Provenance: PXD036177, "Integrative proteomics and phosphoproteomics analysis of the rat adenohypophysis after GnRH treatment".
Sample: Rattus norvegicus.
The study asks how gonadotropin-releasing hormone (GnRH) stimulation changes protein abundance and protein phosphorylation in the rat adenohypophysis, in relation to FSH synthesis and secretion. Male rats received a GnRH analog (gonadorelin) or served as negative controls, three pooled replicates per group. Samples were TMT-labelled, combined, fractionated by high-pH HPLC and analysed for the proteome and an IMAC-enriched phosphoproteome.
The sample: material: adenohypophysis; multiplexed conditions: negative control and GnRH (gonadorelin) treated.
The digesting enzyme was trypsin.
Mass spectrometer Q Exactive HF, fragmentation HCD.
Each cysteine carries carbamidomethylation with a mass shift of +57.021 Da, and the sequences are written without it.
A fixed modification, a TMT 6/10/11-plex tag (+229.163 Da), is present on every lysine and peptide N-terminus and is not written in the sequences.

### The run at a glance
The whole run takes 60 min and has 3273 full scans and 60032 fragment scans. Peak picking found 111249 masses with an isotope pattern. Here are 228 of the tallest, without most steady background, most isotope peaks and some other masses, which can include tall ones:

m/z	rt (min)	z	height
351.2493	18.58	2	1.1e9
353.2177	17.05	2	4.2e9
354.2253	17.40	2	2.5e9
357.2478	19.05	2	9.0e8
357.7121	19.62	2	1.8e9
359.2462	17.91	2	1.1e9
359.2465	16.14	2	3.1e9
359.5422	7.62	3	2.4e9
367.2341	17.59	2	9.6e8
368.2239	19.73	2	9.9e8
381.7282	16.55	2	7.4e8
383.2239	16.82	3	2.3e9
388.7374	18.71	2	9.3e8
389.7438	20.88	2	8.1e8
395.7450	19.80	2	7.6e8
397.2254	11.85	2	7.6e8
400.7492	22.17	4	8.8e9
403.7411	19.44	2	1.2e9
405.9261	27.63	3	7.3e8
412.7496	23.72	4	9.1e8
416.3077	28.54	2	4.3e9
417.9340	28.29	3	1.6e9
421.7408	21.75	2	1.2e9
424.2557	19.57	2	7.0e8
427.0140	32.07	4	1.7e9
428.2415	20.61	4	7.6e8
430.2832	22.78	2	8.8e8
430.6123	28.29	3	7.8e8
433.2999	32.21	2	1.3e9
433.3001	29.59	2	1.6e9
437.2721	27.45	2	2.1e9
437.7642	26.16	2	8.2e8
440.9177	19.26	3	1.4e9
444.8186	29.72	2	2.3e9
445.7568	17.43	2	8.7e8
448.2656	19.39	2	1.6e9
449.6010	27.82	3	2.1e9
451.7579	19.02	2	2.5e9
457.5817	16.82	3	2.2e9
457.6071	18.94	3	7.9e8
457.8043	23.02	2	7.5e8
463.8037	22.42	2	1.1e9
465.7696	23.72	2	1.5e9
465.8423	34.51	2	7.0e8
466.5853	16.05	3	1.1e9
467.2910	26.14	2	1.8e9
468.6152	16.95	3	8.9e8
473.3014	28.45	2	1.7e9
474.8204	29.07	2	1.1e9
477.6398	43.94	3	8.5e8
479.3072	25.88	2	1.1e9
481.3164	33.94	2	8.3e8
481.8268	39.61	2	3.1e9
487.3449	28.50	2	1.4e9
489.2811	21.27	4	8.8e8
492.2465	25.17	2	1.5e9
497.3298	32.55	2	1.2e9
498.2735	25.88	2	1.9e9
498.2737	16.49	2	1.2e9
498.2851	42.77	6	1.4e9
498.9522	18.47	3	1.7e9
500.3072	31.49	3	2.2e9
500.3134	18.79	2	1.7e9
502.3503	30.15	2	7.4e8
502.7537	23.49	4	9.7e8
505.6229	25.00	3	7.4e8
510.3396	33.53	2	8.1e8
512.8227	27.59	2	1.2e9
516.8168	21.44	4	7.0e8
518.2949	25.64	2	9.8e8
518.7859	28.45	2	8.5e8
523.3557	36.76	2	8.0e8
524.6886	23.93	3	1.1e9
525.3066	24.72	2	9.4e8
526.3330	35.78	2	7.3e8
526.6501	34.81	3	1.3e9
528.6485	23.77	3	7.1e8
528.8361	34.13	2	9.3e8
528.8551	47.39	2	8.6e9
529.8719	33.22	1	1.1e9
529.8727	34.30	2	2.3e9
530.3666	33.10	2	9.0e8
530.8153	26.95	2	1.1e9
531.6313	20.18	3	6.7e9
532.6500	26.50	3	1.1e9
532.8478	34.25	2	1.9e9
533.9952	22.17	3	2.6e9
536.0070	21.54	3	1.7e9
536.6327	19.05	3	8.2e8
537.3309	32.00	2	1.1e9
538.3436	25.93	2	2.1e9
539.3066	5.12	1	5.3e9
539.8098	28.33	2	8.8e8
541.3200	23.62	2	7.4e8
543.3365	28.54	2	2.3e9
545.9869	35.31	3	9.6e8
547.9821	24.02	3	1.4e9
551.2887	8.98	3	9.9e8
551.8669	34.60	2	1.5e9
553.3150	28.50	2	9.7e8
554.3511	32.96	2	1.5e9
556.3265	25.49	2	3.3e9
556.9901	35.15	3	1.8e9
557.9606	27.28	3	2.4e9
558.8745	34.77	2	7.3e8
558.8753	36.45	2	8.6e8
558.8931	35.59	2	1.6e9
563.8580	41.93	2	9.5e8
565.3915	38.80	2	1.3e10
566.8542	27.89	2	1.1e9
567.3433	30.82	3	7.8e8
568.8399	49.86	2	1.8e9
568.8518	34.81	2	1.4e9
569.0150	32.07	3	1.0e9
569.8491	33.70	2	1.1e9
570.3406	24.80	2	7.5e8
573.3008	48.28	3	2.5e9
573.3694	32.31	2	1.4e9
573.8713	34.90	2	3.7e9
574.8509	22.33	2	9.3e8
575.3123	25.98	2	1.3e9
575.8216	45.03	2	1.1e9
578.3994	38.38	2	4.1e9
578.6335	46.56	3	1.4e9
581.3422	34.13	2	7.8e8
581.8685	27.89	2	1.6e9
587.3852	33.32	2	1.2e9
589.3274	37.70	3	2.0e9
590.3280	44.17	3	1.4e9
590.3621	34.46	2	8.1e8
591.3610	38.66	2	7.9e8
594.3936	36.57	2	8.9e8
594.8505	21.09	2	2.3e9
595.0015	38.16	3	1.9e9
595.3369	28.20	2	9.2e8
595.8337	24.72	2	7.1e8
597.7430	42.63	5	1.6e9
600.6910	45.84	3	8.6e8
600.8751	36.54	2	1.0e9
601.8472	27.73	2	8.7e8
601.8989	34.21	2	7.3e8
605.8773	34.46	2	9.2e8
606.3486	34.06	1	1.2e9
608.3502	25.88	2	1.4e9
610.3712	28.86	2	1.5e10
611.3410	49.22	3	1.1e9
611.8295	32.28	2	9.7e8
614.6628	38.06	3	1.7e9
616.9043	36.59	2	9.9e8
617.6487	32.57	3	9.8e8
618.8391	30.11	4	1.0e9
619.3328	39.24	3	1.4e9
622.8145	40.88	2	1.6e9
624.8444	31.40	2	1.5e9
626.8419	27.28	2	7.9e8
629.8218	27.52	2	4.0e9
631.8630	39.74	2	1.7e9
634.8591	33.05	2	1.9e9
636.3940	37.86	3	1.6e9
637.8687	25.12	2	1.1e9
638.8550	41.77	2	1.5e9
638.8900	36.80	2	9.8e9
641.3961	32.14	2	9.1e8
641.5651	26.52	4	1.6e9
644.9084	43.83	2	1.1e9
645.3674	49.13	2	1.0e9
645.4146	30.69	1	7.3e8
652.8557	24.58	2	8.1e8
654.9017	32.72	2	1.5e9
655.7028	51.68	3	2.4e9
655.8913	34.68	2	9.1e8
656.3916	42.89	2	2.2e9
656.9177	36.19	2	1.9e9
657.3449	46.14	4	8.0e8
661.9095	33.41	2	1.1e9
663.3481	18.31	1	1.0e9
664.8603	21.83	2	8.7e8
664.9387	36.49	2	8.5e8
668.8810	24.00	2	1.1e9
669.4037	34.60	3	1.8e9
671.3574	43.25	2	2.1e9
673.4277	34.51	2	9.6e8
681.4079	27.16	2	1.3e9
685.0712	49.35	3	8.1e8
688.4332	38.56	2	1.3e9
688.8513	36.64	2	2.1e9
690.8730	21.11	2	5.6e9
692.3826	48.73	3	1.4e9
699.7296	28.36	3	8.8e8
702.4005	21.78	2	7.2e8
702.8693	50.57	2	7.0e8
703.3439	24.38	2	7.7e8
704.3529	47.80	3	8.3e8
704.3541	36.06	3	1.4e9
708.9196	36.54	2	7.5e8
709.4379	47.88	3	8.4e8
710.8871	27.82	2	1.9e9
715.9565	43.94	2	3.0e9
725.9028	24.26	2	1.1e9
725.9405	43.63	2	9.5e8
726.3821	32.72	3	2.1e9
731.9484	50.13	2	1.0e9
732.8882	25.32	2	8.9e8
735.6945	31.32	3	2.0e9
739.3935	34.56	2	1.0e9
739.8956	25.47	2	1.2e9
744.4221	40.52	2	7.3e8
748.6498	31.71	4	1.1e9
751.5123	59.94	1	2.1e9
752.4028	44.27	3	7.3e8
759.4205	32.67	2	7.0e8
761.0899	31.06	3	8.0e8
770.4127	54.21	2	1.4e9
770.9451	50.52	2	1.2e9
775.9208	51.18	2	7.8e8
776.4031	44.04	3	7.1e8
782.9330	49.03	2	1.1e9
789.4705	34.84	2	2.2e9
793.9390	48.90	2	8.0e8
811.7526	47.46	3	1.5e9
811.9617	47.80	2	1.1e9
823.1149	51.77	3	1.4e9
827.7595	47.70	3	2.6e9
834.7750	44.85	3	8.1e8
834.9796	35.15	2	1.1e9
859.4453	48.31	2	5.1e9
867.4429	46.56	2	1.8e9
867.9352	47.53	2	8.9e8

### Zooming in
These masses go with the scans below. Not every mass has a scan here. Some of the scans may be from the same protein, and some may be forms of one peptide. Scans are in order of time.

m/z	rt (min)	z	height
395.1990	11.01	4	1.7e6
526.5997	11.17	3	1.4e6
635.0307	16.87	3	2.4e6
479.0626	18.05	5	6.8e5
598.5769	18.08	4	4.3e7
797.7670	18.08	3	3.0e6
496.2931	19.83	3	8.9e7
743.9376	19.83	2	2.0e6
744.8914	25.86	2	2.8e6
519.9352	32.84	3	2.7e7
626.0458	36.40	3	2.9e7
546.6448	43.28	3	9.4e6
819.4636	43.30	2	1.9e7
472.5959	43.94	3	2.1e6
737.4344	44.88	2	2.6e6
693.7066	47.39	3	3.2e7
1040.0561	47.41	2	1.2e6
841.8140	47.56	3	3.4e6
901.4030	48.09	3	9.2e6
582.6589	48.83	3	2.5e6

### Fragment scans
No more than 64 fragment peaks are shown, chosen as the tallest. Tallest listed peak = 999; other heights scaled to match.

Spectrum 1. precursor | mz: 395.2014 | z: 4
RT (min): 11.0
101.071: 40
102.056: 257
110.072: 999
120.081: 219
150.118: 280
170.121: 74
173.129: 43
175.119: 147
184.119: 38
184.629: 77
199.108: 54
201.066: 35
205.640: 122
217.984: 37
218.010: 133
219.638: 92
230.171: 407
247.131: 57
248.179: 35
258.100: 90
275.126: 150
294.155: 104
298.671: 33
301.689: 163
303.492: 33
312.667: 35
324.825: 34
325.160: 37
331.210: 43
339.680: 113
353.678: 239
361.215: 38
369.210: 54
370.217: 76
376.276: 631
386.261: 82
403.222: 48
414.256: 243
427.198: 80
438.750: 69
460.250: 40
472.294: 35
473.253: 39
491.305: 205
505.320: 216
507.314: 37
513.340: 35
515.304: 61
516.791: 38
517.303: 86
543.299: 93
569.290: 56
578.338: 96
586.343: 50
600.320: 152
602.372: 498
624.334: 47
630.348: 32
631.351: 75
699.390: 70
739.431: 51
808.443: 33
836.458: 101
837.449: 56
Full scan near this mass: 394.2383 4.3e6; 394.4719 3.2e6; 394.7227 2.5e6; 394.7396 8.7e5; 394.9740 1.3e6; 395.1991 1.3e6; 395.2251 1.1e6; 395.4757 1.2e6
Top candidate: HSDHM(ox)FSDK - 99%
Protein: AMP deaminase (Ampd3, A0A8I6A9F8)
Fragment annotation:
376.276,y(1)
491.305,y(2)
578.338,y(3)
184.119,b(1)++
569.290,b(3)
353.678,b(4)++
427.198,b(5)++
808.443,y(5)-CH4SO
110.072,H immonium
120.081,F immonium
230.171,intact tag

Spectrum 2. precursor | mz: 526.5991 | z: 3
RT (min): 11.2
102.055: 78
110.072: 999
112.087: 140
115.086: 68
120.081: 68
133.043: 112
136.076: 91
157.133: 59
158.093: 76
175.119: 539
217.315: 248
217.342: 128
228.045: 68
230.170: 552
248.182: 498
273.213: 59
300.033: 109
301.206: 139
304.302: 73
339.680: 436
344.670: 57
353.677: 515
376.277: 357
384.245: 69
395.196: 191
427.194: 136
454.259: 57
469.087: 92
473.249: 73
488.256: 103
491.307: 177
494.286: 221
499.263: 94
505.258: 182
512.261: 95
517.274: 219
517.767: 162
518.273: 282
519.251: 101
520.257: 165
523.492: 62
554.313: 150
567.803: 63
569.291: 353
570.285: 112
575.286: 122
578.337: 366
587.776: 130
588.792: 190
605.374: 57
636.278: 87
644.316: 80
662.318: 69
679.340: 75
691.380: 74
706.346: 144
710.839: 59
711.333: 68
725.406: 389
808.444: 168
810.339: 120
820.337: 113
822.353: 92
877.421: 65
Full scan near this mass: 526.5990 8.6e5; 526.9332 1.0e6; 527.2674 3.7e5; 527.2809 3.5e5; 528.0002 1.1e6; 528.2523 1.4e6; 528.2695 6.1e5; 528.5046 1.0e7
Same neutral mass as scan 1, in a different charge state and at about the same time. Recurring here: scan 1's b(3), b(4)++, b(5)++, y(1), y(2) and y(3).
Top candidate: HSDHM(ox)FSDK - 99%
Protein: AMP deaminase (Ampd3, A0A8I6A9F8)
Fragment annotation:
376.277,y(1)
491.307,y(2)
578.337,y(3)
725.406,y(4)
505.258,y(6)++
454.259,b(2)
569.291,b(3)
706.346,b(4)
353.677,b(4)++
427.194,b(5)++
808.444,y(5)-CH4SO
344.670,b(4)-H2O++
110.072,H immonium
120.081,F immonium
230.170,intact tag

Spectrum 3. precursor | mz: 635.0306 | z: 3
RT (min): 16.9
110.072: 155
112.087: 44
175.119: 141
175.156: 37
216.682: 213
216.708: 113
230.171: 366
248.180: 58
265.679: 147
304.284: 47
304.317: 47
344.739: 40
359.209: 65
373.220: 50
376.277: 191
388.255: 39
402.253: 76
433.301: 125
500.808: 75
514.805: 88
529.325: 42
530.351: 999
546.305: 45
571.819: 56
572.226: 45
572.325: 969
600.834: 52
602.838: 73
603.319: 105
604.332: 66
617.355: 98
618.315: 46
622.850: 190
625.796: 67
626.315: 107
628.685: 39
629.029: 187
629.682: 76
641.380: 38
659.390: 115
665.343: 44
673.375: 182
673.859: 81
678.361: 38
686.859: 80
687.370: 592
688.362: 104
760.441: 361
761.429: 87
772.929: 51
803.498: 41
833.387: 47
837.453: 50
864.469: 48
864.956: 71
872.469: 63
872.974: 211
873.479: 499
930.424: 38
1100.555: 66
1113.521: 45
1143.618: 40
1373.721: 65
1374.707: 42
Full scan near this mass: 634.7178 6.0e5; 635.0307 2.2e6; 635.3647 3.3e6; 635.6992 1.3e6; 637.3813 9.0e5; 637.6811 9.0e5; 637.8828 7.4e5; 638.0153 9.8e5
Top candidate: EKSPQDTEPGK - 99%
Protein: Prostate androgen-regulated mucin-like protein 1 homolog (Parm1, Q6P9X9)
Fragment annotation:
376.277,y(1)
433.301,y(2)
530.351,y(3)
265.679,y(3)++
659.390,y(4)
760.441,y(5)
772.929,y(10)++
359.209,b(1)
803.498,b(3)
402.253,b(3)++
514.805,b(5)++
572.325,b(6)++
622.850,b(7)++
1373.721,b(8)
687.370,b(8)++
641.380,y(4)-H2O
678.361,b(8)-H2O++
629.029,prec-H2O+++
230.171,intact tag

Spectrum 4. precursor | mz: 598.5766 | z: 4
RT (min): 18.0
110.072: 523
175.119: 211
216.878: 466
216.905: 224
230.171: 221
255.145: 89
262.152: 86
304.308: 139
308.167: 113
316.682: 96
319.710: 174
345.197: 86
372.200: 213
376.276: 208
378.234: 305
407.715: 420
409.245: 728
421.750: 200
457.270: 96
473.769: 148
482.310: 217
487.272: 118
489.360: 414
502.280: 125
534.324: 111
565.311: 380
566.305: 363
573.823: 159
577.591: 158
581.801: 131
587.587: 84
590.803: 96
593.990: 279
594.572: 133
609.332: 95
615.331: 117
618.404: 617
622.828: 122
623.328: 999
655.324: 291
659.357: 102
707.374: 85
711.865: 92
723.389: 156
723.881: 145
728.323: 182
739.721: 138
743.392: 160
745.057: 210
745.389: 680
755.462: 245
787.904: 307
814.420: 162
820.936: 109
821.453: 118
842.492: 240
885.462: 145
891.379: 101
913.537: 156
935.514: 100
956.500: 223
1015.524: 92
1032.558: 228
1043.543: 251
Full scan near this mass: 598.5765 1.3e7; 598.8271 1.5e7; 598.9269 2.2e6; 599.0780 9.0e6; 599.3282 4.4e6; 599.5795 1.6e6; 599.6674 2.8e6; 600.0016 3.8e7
Top candidate: DKDEGAGNPPNAERPLPR - 99%
Protein: Rho GTPase activating protein 36 (Arhgap36, A0A1W2Q6M1)
Fragment annotation:
175.119,y(1)
482.310,y(4)
319.710,y(5)++
573.823,y(10)++
659.357,y(12)++
723.389,y(14)++
787.904,y(15)++
345.197,b(1)
409.245,b(3)++
473.769,b(4)++
502.280,b(5)++
566.305,b(7)++
623.328,b(8)++
707.374,b(16)+++
739.721,b(17)+++
255.145,y(2)-NH3
821.453,y(7)-NH3
935.514,y(8)-NH3
1032.558,y(9)-NH3
565.311,y(10)-NH3++
1015.524,y(17)-NH3++
711.865,b(10)-NH3++
230.171,intact tag

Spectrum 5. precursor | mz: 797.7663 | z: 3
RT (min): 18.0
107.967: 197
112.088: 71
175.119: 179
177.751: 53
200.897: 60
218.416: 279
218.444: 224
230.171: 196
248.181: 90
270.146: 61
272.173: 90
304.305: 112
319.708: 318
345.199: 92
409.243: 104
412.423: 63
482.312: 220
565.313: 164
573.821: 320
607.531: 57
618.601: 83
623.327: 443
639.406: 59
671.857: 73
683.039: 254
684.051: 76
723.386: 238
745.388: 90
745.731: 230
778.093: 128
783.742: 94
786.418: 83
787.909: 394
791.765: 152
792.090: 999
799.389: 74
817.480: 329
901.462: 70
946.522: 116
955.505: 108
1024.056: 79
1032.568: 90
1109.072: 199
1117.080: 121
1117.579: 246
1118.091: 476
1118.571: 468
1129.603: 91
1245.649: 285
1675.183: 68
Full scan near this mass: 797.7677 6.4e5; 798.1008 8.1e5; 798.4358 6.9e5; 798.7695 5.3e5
The same neutral mass as scan 4, at another charge and at about the same time. The peaks in common include that scan's b(3)++, b(8)++, y(1), y(4), y(5)++, y(10)++, y(14)++ and y(15)++.
Top candidate: DKDEGAGNPPNAERPLPR - 99%
Protein: Rho GTPase activating protein 36 (Arhgap36, A0A1W2Q6M1)
Fragment annotation:
175.119,y(1)
272.173,y(2)
482.312,y(4)
319.708,y(5)++
573.821,y(10)++
723.386,y(14)++
787.909,y(15)++
1024.056,y(17)++
683.039,y(17)+++
345.199,b(1)
817.480,b(3)
409.243,b(3)++
946.522,b(4)
1245.649,b(8)
623.327,b(8)++
671.857,b(9)++
955.505,b(14)++
1109.072,b(17)++
1032.568,y(9)-NH3
1129.603,y(10)-NH3
565.313,y(10)-NH3++
791.765,prec-H2O+++
792.090,prec-NH3+++
112.088,R-NH3 immonium
230.171,intact tag

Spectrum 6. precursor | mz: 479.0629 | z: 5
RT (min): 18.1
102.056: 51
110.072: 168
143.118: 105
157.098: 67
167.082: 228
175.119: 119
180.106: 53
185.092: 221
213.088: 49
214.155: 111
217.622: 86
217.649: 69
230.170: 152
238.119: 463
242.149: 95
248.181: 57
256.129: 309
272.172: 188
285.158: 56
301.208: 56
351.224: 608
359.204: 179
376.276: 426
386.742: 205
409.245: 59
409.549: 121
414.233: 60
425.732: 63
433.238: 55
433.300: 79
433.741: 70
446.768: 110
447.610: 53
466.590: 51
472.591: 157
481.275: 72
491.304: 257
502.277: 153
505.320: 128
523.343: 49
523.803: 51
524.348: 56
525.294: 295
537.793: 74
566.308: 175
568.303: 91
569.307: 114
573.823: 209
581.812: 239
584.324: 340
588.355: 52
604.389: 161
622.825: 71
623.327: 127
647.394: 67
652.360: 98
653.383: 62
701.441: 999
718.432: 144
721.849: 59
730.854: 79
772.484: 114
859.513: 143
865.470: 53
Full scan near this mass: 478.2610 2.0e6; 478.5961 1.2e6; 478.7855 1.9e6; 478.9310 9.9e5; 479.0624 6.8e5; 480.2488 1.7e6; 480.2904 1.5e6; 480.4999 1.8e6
The same neutral mass as scan 4, at another charge and at about the same time. Shared peaks include that scan's b(3)++, b(5)++, b(7)++, b(8)++, y(1) and y(10)++.
Top candidate: DKDEGAGNPPNAERPLPR - 90%
Protein: Rho GTPase activating protein 36 (Arhgap36, A0A1W2Q6M1)
Fragment annotation:
175.119,y(1)
272.172,y(2)
525.294,y(9)++
573.823,y(10)++
409.245,b(3)++
502.277,b(5)++
537.793,b(6)++
566.308,b(7)++
623.327,b(8)++
102.056,E immonium
230.170,intact tag

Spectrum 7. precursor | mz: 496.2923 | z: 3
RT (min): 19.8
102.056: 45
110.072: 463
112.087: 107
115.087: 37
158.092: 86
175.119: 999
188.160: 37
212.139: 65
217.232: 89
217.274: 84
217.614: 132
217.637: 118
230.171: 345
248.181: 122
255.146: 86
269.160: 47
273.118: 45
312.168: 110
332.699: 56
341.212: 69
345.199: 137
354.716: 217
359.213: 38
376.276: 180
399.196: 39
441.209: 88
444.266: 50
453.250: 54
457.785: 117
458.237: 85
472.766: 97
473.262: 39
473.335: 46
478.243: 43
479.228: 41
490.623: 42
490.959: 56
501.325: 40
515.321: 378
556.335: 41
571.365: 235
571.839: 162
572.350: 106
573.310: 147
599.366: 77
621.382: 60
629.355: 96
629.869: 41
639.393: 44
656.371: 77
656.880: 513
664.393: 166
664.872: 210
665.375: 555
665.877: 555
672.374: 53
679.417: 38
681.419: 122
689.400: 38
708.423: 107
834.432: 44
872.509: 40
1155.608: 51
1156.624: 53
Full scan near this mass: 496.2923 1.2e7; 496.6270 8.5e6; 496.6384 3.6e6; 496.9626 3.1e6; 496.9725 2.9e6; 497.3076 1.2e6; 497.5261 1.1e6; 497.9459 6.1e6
Top candidate: DVEVKPADR - 99%
Protein: Endoplasmic reticulum mannosyl-oligosaccharide 1,2-alpha-mannosidase (Man1b1, B2GUY0)
Fragment annotation:
175.119,y(1)
458.237,y(4)
457.785,y(6)++
571.839,y(8)++
345.199,b(1)
444.266,b(2)
573.310,b(3)
672.374,b(4)
515.321,b(5)++
599.366,b(7)++
656.880,b(8)++
158.092,y(1)-NH3
273.118,y(2)-NH3
441.209,y(4)-NH3
490.623,prec-NH3+++
102.056,E immonium
112.087,R-NH3 immonium
230.171,intact tag
490.959,prec-NH3+++ isotope

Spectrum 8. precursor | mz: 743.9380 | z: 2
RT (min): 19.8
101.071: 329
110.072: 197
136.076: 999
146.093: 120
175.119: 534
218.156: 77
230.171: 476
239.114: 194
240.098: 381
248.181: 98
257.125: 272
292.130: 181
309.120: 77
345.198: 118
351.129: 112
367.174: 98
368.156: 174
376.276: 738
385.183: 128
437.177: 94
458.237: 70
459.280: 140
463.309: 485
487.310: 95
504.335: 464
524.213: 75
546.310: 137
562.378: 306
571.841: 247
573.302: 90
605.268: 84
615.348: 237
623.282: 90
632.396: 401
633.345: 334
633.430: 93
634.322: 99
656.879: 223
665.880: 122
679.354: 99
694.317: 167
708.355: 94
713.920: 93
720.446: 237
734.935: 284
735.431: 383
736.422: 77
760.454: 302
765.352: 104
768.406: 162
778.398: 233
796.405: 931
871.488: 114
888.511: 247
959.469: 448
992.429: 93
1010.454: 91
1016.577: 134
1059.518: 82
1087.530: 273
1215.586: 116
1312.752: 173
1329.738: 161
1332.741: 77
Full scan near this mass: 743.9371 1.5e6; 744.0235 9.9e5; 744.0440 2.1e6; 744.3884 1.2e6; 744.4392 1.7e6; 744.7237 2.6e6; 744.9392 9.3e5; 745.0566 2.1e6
The same neutral mass as scan 7, in a different charge state and at about the same time. Recurring here: scan 7's b(1), b(8)++, y(1), y(4) and y(8)++.
Top candidate: DVEVKPADR - 90%
Protein: Endoplasmic reticulum mannosyl-oligosaccharide 1,2-alpha-mannosidase (Man1b1, B2GUY0)
Fragment annotation:
175.119,y(1)
458.237,y(4)
571.841,y(8)++
345.198,b(1)
1312.752,b(8)
656.879,b(8)++
734.935,prec-H2O++
230.171,intact tag
735.431,prec-H2O++ isotope

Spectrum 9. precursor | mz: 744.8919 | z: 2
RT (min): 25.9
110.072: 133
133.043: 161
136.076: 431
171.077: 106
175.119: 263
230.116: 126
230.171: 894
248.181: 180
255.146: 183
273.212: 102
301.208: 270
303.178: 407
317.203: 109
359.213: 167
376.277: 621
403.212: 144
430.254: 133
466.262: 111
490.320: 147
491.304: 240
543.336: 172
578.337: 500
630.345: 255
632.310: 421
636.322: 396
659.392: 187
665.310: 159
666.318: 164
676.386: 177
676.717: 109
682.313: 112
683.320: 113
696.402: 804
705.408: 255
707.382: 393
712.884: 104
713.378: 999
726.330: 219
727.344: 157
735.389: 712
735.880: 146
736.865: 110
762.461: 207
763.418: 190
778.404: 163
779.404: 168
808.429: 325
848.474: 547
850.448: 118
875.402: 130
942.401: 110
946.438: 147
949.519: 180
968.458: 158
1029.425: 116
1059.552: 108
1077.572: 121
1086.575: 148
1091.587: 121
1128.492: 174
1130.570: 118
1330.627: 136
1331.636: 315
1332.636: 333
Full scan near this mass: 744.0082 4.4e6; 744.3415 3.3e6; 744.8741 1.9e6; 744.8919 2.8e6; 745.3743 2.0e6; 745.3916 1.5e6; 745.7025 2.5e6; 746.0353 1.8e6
Top candidate: EALAGGGTAEMPR - 90%
Protein: AMP deaminase (Ampd3, A0A8I6A9F8)
Fragment annotation:
175.119,y(1)
403.212,y(3)
875.402,y(9)
946.438,y(10)
1130.570,y(12)
359.213,b(1)
430.254,b(2)
543.336,b(3)
1086.575,b(10)
255.146,y(2)-NH3
735.880,prec-H2O++
230.171,intact tag

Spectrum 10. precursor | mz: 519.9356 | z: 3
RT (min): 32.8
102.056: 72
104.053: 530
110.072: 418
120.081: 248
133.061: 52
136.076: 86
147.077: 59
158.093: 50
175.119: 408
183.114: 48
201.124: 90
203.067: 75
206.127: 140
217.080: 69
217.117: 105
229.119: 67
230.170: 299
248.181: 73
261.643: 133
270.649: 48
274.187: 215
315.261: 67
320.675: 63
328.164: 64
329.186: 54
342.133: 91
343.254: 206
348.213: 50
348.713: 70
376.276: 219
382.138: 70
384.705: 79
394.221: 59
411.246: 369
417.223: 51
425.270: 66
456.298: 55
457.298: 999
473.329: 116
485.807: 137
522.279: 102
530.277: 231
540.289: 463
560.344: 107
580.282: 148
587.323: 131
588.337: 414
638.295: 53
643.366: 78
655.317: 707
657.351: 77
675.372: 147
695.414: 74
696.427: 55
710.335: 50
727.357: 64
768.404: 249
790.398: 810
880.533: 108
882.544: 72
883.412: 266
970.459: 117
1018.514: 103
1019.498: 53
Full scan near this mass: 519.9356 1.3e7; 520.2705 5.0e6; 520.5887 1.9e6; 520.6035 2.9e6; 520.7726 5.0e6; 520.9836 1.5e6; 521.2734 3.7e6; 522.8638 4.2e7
Top candidate: LNMSDLDEHVR - 99%
Protein: AMP deaminase (Ampd3, A0A8I6A9F8)
Fragment annotation:
175.119,y(1)
274.187,y(2)
411.246,y(3)
206.127,y(3)++
540.289,y(4)
270.649,y(4)++
655.317,y(5)
328.164,y(5)++
768.404,y(6)
384.705,y(6)++
970.459,y(8)
343.254,b(1)
457.298,b(2)
588.337,b(3)
675.372,b(4)
790.398,b(5)
1018.514,b(7)
158.093,y(1)-NH3
394.221,y(3)-NH3
522.279,y(4)-H2O
261.643,y(4)-H2O++
638.295,y(5)-NH3
657.351,b(4)-H2O
315.261,a(1)
560.344,a(3)
201.124,DL-CO internal
203.067,SD internal
229.119,DL internal
382.138,DEH internal
102.056,E immonium
104.053,M immonium
110.072,H immonium
230.170,intact tag

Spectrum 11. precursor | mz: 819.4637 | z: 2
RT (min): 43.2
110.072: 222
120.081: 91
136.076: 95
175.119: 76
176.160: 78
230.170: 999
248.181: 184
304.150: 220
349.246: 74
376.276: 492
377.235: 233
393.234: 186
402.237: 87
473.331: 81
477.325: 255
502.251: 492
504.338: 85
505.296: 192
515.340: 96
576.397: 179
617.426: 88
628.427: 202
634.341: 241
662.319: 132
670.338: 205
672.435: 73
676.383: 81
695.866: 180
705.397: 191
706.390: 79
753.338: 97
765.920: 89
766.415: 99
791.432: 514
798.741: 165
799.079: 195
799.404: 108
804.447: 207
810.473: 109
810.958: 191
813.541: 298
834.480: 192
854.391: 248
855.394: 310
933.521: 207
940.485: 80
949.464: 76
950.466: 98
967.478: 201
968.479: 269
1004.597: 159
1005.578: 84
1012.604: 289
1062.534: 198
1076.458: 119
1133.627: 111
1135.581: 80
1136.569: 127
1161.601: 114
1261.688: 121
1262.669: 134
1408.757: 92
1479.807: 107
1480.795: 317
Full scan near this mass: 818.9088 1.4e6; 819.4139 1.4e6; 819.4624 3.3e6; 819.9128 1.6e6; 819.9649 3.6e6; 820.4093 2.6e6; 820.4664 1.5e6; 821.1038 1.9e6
Top candidate: FQEAVEEVTK - 99%
Protein: Endoplasmic reticulum mannosyl-oligosaccharide 1,2-alpha-mannosidase (Man1b1, B2GUY0)
Fragment annotation:
376.276,y(1)
477.325,y(2)
576.397,y(3)
834.480,y(5)
1133.627,y(8)
1261.688,y(9)
377.235,b(1)
505.296,b(2)
634.341,b(3)
804.447,b(5)
1062.534,b(7)
1161.601,b(8)
349.246,a(1)
120.081,F immonium
230.170,intact tag

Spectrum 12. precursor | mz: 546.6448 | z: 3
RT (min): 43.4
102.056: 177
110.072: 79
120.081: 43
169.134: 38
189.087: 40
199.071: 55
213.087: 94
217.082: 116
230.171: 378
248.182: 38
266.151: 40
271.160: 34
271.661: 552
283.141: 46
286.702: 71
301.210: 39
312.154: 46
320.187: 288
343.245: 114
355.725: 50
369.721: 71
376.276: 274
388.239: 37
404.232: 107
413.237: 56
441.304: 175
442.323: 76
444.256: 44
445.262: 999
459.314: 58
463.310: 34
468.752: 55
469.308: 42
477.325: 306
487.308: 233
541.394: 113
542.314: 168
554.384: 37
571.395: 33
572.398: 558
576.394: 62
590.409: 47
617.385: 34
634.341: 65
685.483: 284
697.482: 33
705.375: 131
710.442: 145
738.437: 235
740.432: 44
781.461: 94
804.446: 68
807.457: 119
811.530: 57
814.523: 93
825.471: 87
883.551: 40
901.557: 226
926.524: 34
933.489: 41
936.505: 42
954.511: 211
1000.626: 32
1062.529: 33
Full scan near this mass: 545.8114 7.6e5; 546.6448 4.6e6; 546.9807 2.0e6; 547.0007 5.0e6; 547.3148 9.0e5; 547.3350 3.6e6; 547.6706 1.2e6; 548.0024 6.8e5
The same neutral mass as scan 11, at another charge and at about the same time. Shared peaks include scan 11's b(3), b(5), b(7), y(1), y(2) and y(3).
Top candidate: FQEAVEEVTK - 90%
Protein: Endoplasmic reticulum mannosyl-oligosaccharide 1,2-alpha-mannosidase (Man1b1, B2GUY0)
Fragment annotation:
376.276,y(1)
477.325,y(2)
576.394,y(3)
634.341,b(3)
705.375,b(4)
804.446,b(5)
933.489,b(6)
1062.529,b(7)
459.314,y(2)-H2O
102.056,E immonium
120.081,F immonium
230.171,intact tag

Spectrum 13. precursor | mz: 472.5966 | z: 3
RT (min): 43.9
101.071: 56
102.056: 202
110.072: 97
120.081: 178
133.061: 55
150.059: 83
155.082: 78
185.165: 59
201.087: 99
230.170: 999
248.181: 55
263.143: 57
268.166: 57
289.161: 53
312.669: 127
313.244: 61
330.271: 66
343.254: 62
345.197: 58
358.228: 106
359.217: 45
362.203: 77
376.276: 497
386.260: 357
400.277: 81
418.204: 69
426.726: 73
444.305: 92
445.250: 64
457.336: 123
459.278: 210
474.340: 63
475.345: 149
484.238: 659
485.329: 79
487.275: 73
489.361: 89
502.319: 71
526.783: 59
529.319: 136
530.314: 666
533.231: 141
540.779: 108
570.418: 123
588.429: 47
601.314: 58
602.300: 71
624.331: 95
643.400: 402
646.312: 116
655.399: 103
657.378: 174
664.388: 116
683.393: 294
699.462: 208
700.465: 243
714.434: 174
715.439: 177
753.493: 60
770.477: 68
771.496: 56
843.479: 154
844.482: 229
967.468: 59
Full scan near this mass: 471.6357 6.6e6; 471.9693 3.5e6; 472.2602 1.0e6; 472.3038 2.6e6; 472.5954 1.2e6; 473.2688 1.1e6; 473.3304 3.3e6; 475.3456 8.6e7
Top candidate: GLEQLLDENR - 90%
Protein: Cullin-4A (Cul4a, B2RYJ3)
Fragment annotation:
289.161,y(2)
418.204,y(3)
533.231,y(4)
646.312,y(5)
400.277,b(2)
529.319,b(3)
657.378,b(4)
101.071,Q immonium
102.056,E immonium
230.170,intact tag

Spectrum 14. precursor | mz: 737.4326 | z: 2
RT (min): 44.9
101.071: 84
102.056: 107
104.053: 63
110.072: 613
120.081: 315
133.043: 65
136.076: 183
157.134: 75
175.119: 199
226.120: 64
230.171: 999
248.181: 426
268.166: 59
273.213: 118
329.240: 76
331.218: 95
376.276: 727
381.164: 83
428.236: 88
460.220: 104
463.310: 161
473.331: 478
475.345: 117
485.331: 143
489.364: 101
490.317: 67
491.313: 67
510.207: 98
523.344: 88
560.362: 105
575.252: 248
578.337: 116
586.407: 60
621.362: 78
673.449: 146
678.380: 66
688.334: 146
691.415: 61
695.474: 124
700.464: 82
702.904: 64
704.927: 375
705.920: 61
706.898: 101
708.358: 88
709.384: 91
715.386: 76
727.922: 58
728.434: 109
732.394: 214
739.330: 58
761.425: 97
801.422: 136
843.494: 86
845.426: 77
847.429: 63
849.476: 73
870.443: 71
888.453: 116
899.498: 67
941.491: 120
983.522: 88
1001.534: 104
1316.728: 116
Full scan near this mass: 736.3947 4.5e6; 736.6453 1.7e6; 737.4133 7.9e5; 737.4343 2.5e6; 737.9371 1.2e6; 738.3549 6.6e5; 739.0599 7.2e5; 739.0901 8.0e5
Top candidate: DN(deam)DLISLPK - 98%
Protein: Ras suppressor protein 1 (Rsu1, A0A8I5ZQM5)
Fragment annotation:
376.276,y(1)
473.331,y(2)
586.407,y(3)
673.449,y(4)
460.220,b(2)
575.252,b(3)
688.334,b(4)
801.422,b(5)
888.453,b(6)
1001.534,b(7)
870.443,b(6)-H2O
983.522,b(7)-H2O
728.434,prec-H2O++
230.171,intact tag

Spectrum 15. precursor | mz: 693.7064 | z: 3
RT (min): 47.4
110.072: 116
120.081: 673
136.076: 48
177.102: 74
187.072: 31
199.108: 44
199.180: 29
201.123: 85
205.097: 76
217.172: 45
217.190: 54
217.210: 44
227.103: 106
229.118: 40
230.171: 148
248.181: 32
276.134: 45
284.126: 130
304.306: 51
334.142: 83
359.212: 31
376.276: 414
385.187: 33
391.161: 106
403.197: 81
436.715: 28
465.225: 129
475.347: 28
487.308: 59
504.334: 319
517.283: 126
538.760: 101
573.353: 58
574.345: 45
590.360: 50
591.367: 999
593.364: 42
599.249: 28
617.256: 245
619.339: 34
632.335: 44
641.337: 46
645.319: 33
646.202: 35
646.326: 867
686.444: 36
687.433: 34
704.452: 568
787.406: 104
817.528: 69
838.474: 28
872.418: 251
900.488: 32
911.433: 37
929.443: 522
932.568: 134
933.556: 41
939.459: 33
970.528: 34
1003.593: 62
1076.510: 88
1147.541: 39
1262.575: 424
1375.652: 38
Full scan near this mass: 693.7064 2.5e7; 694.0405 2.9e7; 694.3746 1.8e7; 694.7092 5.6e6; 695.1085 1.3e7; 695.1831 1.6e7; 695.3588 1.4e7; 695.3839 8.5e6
Top candidate: ESAEPEGFADILSQK - 99%
Protein: Endoplasmic reticulum mannosyl-oligosaccharide 1,2-alpha-mannosidase (Man1b1, B2GUY0)
Fragment annotation:
376.276,y(1)
504.334,y(2)
591.367,y(3)
704.452,y(4)
817.528,y(5)
932.568,y(6)
1003.593,y(7)
359.212,b(1)
517.283,b(3)
646.326,b(4)
872.418,b(6)
929.443,b(7)
1076.510,b(8)
1147.541,b(9)
1262.575,b(10)
1375.652,b(11)
487.308,y(2)-NH3
573.353,y(3)-H2O
574.345,y(3)-NH3
686.444,y(4)-H2O
911.433,b(7)-H2O
177.102,GF-CO internal
187.072,EG internal
199.108,EP-CO internal
201.123,LS internal
205.097,GF internal
227.103,EP internal
229.118,DI internal
276.134,GFA internal
284.126,PEG internal
334.142,EGF internal
391.161,GFAD internal
617.256,PEGFAD internal
120.081,F immonium
230.171,intact tag

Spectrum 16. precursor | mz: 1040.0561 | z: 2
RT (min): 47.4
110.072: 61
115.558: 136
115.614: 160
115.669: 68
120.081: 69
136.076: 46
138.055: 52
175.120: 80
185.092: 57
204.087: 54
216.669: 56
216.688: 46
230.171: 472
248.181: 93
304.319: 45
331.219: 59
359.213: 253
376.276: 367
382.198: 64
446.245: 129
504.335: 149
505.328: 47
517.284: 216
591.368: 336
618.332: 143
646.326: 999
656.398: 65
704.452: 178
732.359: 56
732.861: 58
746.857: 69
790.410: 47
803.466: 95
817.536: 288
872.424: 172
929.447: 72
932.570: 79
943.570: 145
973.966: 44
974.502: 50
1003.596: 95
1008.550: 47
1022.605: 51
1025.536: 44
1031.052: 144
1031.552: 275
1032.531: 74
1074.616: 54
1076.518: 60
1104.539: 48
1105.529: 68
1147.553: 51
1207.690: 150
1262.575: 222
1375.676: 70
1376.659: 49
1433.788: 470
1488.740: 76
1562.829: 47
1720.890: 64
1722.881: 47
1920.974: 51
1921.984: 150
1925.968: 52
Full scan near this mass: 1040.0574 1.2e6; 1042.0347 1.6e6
The same neutral mass as scan 15, at another charge and at about the same time. The peaks in common include that scan's b(11), y(1), y(2), y(3), y(4), y(5), y(6) and y(7).
Top candidate: ESAEPEGFADILSQK - 99%
Protein: Endoplasmic reticulum mannosyl-oligosaccharide 1,2-alpha-mannosidase (Man1b1, B2GUY0)
Fragment annotation:
376.276,y(1)
504.335,y(2)
591.368,y(3)
704.452,y(4)
817.536,y(5)
932.570,y(6)
1003.596,y(7)
1207.690,y(9)
1433.788,y(11)
1562.829,y(12)
1720.890,y(14)
359.213,b(1)
446.245,b(2)
517.284,b(3)
646.326,b(4)
872.424,b(6)
929.447,b(7)
1076.518,b(8)
1147.553,b(9)
1262.575,b(10)
1375.676,b(11)
1488.740,b(12)
331.219,a(1)
618.332,a(4)
1031.052,prec-H2O++
1031.552,prec-NH3++
120.081,F immonium
230.171,intact tag

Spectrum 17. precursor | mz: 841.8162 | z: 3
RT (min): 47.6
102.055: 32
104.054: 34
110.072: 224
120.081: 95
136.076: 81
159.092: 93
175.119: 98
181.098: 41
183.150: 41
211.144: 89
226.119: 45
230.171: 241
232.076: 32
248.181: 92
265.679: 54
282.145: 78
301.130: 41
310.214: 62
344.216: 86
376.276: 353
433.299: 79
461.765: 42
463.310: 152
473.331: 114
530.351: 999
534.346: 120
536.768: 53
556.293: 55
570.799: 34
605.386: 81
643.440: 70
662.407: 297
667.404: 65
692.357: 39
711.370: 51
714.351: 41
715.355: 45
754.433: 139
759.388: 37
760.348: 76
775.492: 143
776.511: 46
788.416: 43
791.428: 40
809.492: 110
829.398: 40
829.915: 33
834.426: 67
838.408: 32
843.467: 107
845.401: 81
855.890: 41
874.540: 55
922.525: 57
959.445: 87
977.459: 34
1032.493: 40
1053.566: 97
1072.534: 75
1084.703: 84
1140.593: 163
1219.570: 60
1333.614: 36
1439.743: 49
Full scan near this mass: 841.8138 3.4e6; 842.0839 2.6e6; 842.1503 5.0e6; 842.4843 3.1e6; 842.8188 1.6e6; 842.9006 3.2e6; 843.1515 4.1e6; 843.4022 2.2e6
Top candidate: GPPSVSPAMSPTTPLVLGAASK - 99%
Protein: AMP deaminase (Ampd3, A0A8I6A9F8)
Fragment annotation:
376.276,y(1)
463.310,y(2)
534.346,y(3)
605.386,y(4)
662.407,y(5)
775.492,y(6)
1084.703,y(9)
667.404,b(5)
754.433,b(6)
922.525,b(8)
1053.566,b(9)
1140.593,b(10)
1439.743,b(13)
282.145,PPS internal
310.214,PLV internal
104.054,M immonium
230.171,intact tag

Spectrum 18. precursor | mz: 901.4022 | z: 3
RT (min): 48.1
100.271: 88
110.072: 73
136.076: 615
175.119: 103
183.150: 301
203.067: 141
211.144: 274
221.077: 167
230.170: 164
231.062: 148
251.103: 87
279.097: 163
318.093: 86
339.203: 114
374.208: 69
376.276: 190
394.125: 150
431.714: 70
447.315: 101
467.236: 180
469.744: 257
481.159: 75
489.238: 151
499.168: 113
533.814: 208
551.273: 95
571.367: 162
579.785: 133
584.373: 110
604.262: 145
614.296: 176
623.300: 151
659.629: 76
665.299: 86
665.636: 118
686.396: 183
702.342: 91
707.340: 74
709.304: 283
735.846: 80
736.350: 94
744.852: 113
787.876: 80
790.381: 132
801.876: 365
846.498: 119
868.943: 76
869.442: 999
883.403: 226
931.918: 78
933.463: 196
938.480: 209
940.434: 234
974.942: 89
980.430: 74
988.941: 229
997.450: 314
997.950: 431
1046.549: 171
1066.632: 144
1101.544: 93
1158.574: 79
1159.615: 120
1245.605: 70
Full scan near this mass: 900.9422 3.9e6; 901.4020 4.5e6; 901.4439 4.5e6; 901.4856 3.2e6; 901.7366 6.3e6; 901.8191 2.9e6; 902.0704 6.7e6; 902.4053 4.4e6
Top candidate: LLDDHDYGSWGNYNNPLYDDS - 99%
Protein: Prostate androgen-regulated mucin-like protein 1 homolog (Parm1, Q6P9X9)
Fragment annotation:
221.077,y(2)
499.168,y(4)
709.304,y(6)
571.367,b(3)
686.396,b(4)
938.480,b(6)
469.744,b(6)++
1101.544,b(7)
551.273,b(7)++
1158.574,b(8)
579.785,b(8)++
1245.605,b(9)
623.300,b(9)++
744.852,b(11)++
801.876,b(12)++
883.403,b(13)++
940.434,b(14)++
997.450,b(15)++
203.067,y(2)-H2O
318.093,y(3)-H2O
481.159,y(4)-H2O
614.296,b(9)-H2O++
707.340,b(10)-H2O++
735.846,b(11)-H2O++
931.918,b(14)-NH3++
988.941,b(15)-NH3++
183.150,PL-CO internal
211.144,PL internal
231.062,DD internal
251.103,DY-CO internal
279.097,DY internal
374.208,PLY internal
394.125,YDD internal
489.238,PLYD internal
604.262,PLYDD internal
110.072,H immonium
136.076,Y immonium
230.170,intact tag
736.350,b(11)-H2O++ isotope
997.950,b(15)++ isotope

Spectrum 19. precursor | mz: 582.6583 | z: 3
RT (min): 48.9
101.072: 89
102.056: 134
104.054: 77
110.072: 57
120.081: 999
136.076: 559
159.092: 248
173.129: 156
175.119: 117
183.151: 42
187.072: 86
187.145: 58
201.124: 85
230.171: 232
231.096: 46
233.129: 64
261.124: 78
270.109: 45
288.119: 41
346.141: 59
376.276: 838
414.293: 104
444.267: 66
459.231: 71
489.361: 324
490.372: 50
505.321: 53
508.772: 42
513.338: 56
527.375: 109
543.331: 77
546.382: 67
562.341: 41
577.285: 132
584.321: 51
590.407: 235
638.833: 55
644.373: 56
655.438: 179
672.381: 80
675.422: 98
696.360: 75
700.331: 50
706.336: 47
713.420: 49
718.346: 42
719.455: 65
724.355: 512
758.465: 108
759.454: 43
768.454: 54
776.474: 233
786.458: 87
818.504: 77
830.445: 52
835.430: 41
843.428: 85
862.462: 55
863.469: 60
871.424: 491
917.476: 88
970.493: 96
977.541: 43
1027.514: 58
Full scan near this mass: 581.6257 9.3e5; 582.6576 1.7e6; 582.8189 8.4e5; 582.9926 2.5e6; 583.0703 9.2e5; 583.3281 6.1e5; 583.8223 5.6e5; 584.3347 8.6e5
Top candidate: MESFFVGETLK - 99%
Protein: Endoplasmic reticulum mannosyl-oligosaccharide 1,2-alpha-mannosidase (Man1b1, B2GUY0)
Fragment annotation:
376.276,y(1)
489.361,y(2)
590.407,y(3)
719.455,y(4)
776.474,y(5)
577.285,b(3)
724.355,b(4)
871.424,b(5)
970.493,b(6)
1027.514,b(7)
758.465,y(5)-H2O
696.360,a(4)
843.428,a(5)
187.072,GE internal
231.096,ET internal
270.109,GET-H2O internal
288.119,GET internal
102.056,E immonium
104.054,M immonium
120.081,F immonium
230.171,intact tag

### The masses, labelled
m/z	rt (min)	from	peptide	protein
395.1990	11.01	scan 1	HSDHM(ox)FSDK	Ampd3
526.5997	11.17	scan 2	HSDHM(ox)FSDK	Ampd3
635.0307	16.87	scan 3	EKSPQDTEPGK	Parm1
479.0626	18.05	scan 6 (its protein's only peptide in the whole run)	DKDEGAGNPPNAERPLPR	Arhgap36 (rests on one peptide)
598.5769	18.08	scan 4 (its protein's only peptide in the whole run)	DKDEGAGNPPNAERPLPR	Arhgap36 (rests on one peptide)
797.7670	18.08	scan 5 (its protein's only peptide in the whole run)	DKDEGAGNPPNAERPLPR	Arhgap36 (rests on one peptide)
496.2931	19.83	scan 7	DVEVKPADR	Man1b1
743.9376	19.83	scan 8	DVEVKPADR	Man1b1
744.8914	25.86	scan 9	EALAGGGTAEMPR	Ampd3
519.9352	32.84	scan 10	LNMSDLDEHVR	Ampd3
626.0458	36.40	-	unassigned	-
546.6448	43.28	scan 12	FQEAVEEVTK	Man1b1
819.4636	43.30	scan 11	FQEAVEEVTK	Man1b1
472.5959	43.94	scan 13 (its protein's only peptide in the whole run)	GLEQLLDENR	Cul4a (rests on one peptide)
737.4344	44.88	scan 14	DN(deam)DLISLPK	Rsu1
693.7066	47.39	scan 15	ESAEPEGFADILSQK	Man1b1
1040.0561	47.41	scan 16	ESAEPEGFADILSQK	Man1b1
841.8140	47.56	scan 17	GPPSVSPAMSPTTPLVLGAASK	Ampd3
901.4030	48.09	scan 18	LLDDHDYGSWGNYNNPLYDDS	Parm1
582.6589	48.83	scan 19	MESFFVGETLK	Man1b1

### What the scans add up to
- Scans 1, 2, 9, 10 and 17: 4 peptides of AMP deaminase (Ampd3, A0A8I6A9F8). These scans cover residues 15-27, 32-42, 121-142 and 554-562 of its 789 residues.
- Scans 3 and 18: 2 peptides of Prostate androgen-regulated mucin-like protein 1 homolog (Parm1, Q6P9X9). These scans cover residues 209-219 and 276-296 of its 296 residues.
- Scans 7, 8, 11, 12, 15, 16 and 19: 4 peptides of Endoplasmic reticulum mannosyl-oligosaccharide 1,2-alpha-mannosidase (Man1b1, B2GUY0). These scans cover residues 100-114, 375-384, 542-550 and 614-624 of its 657 residues.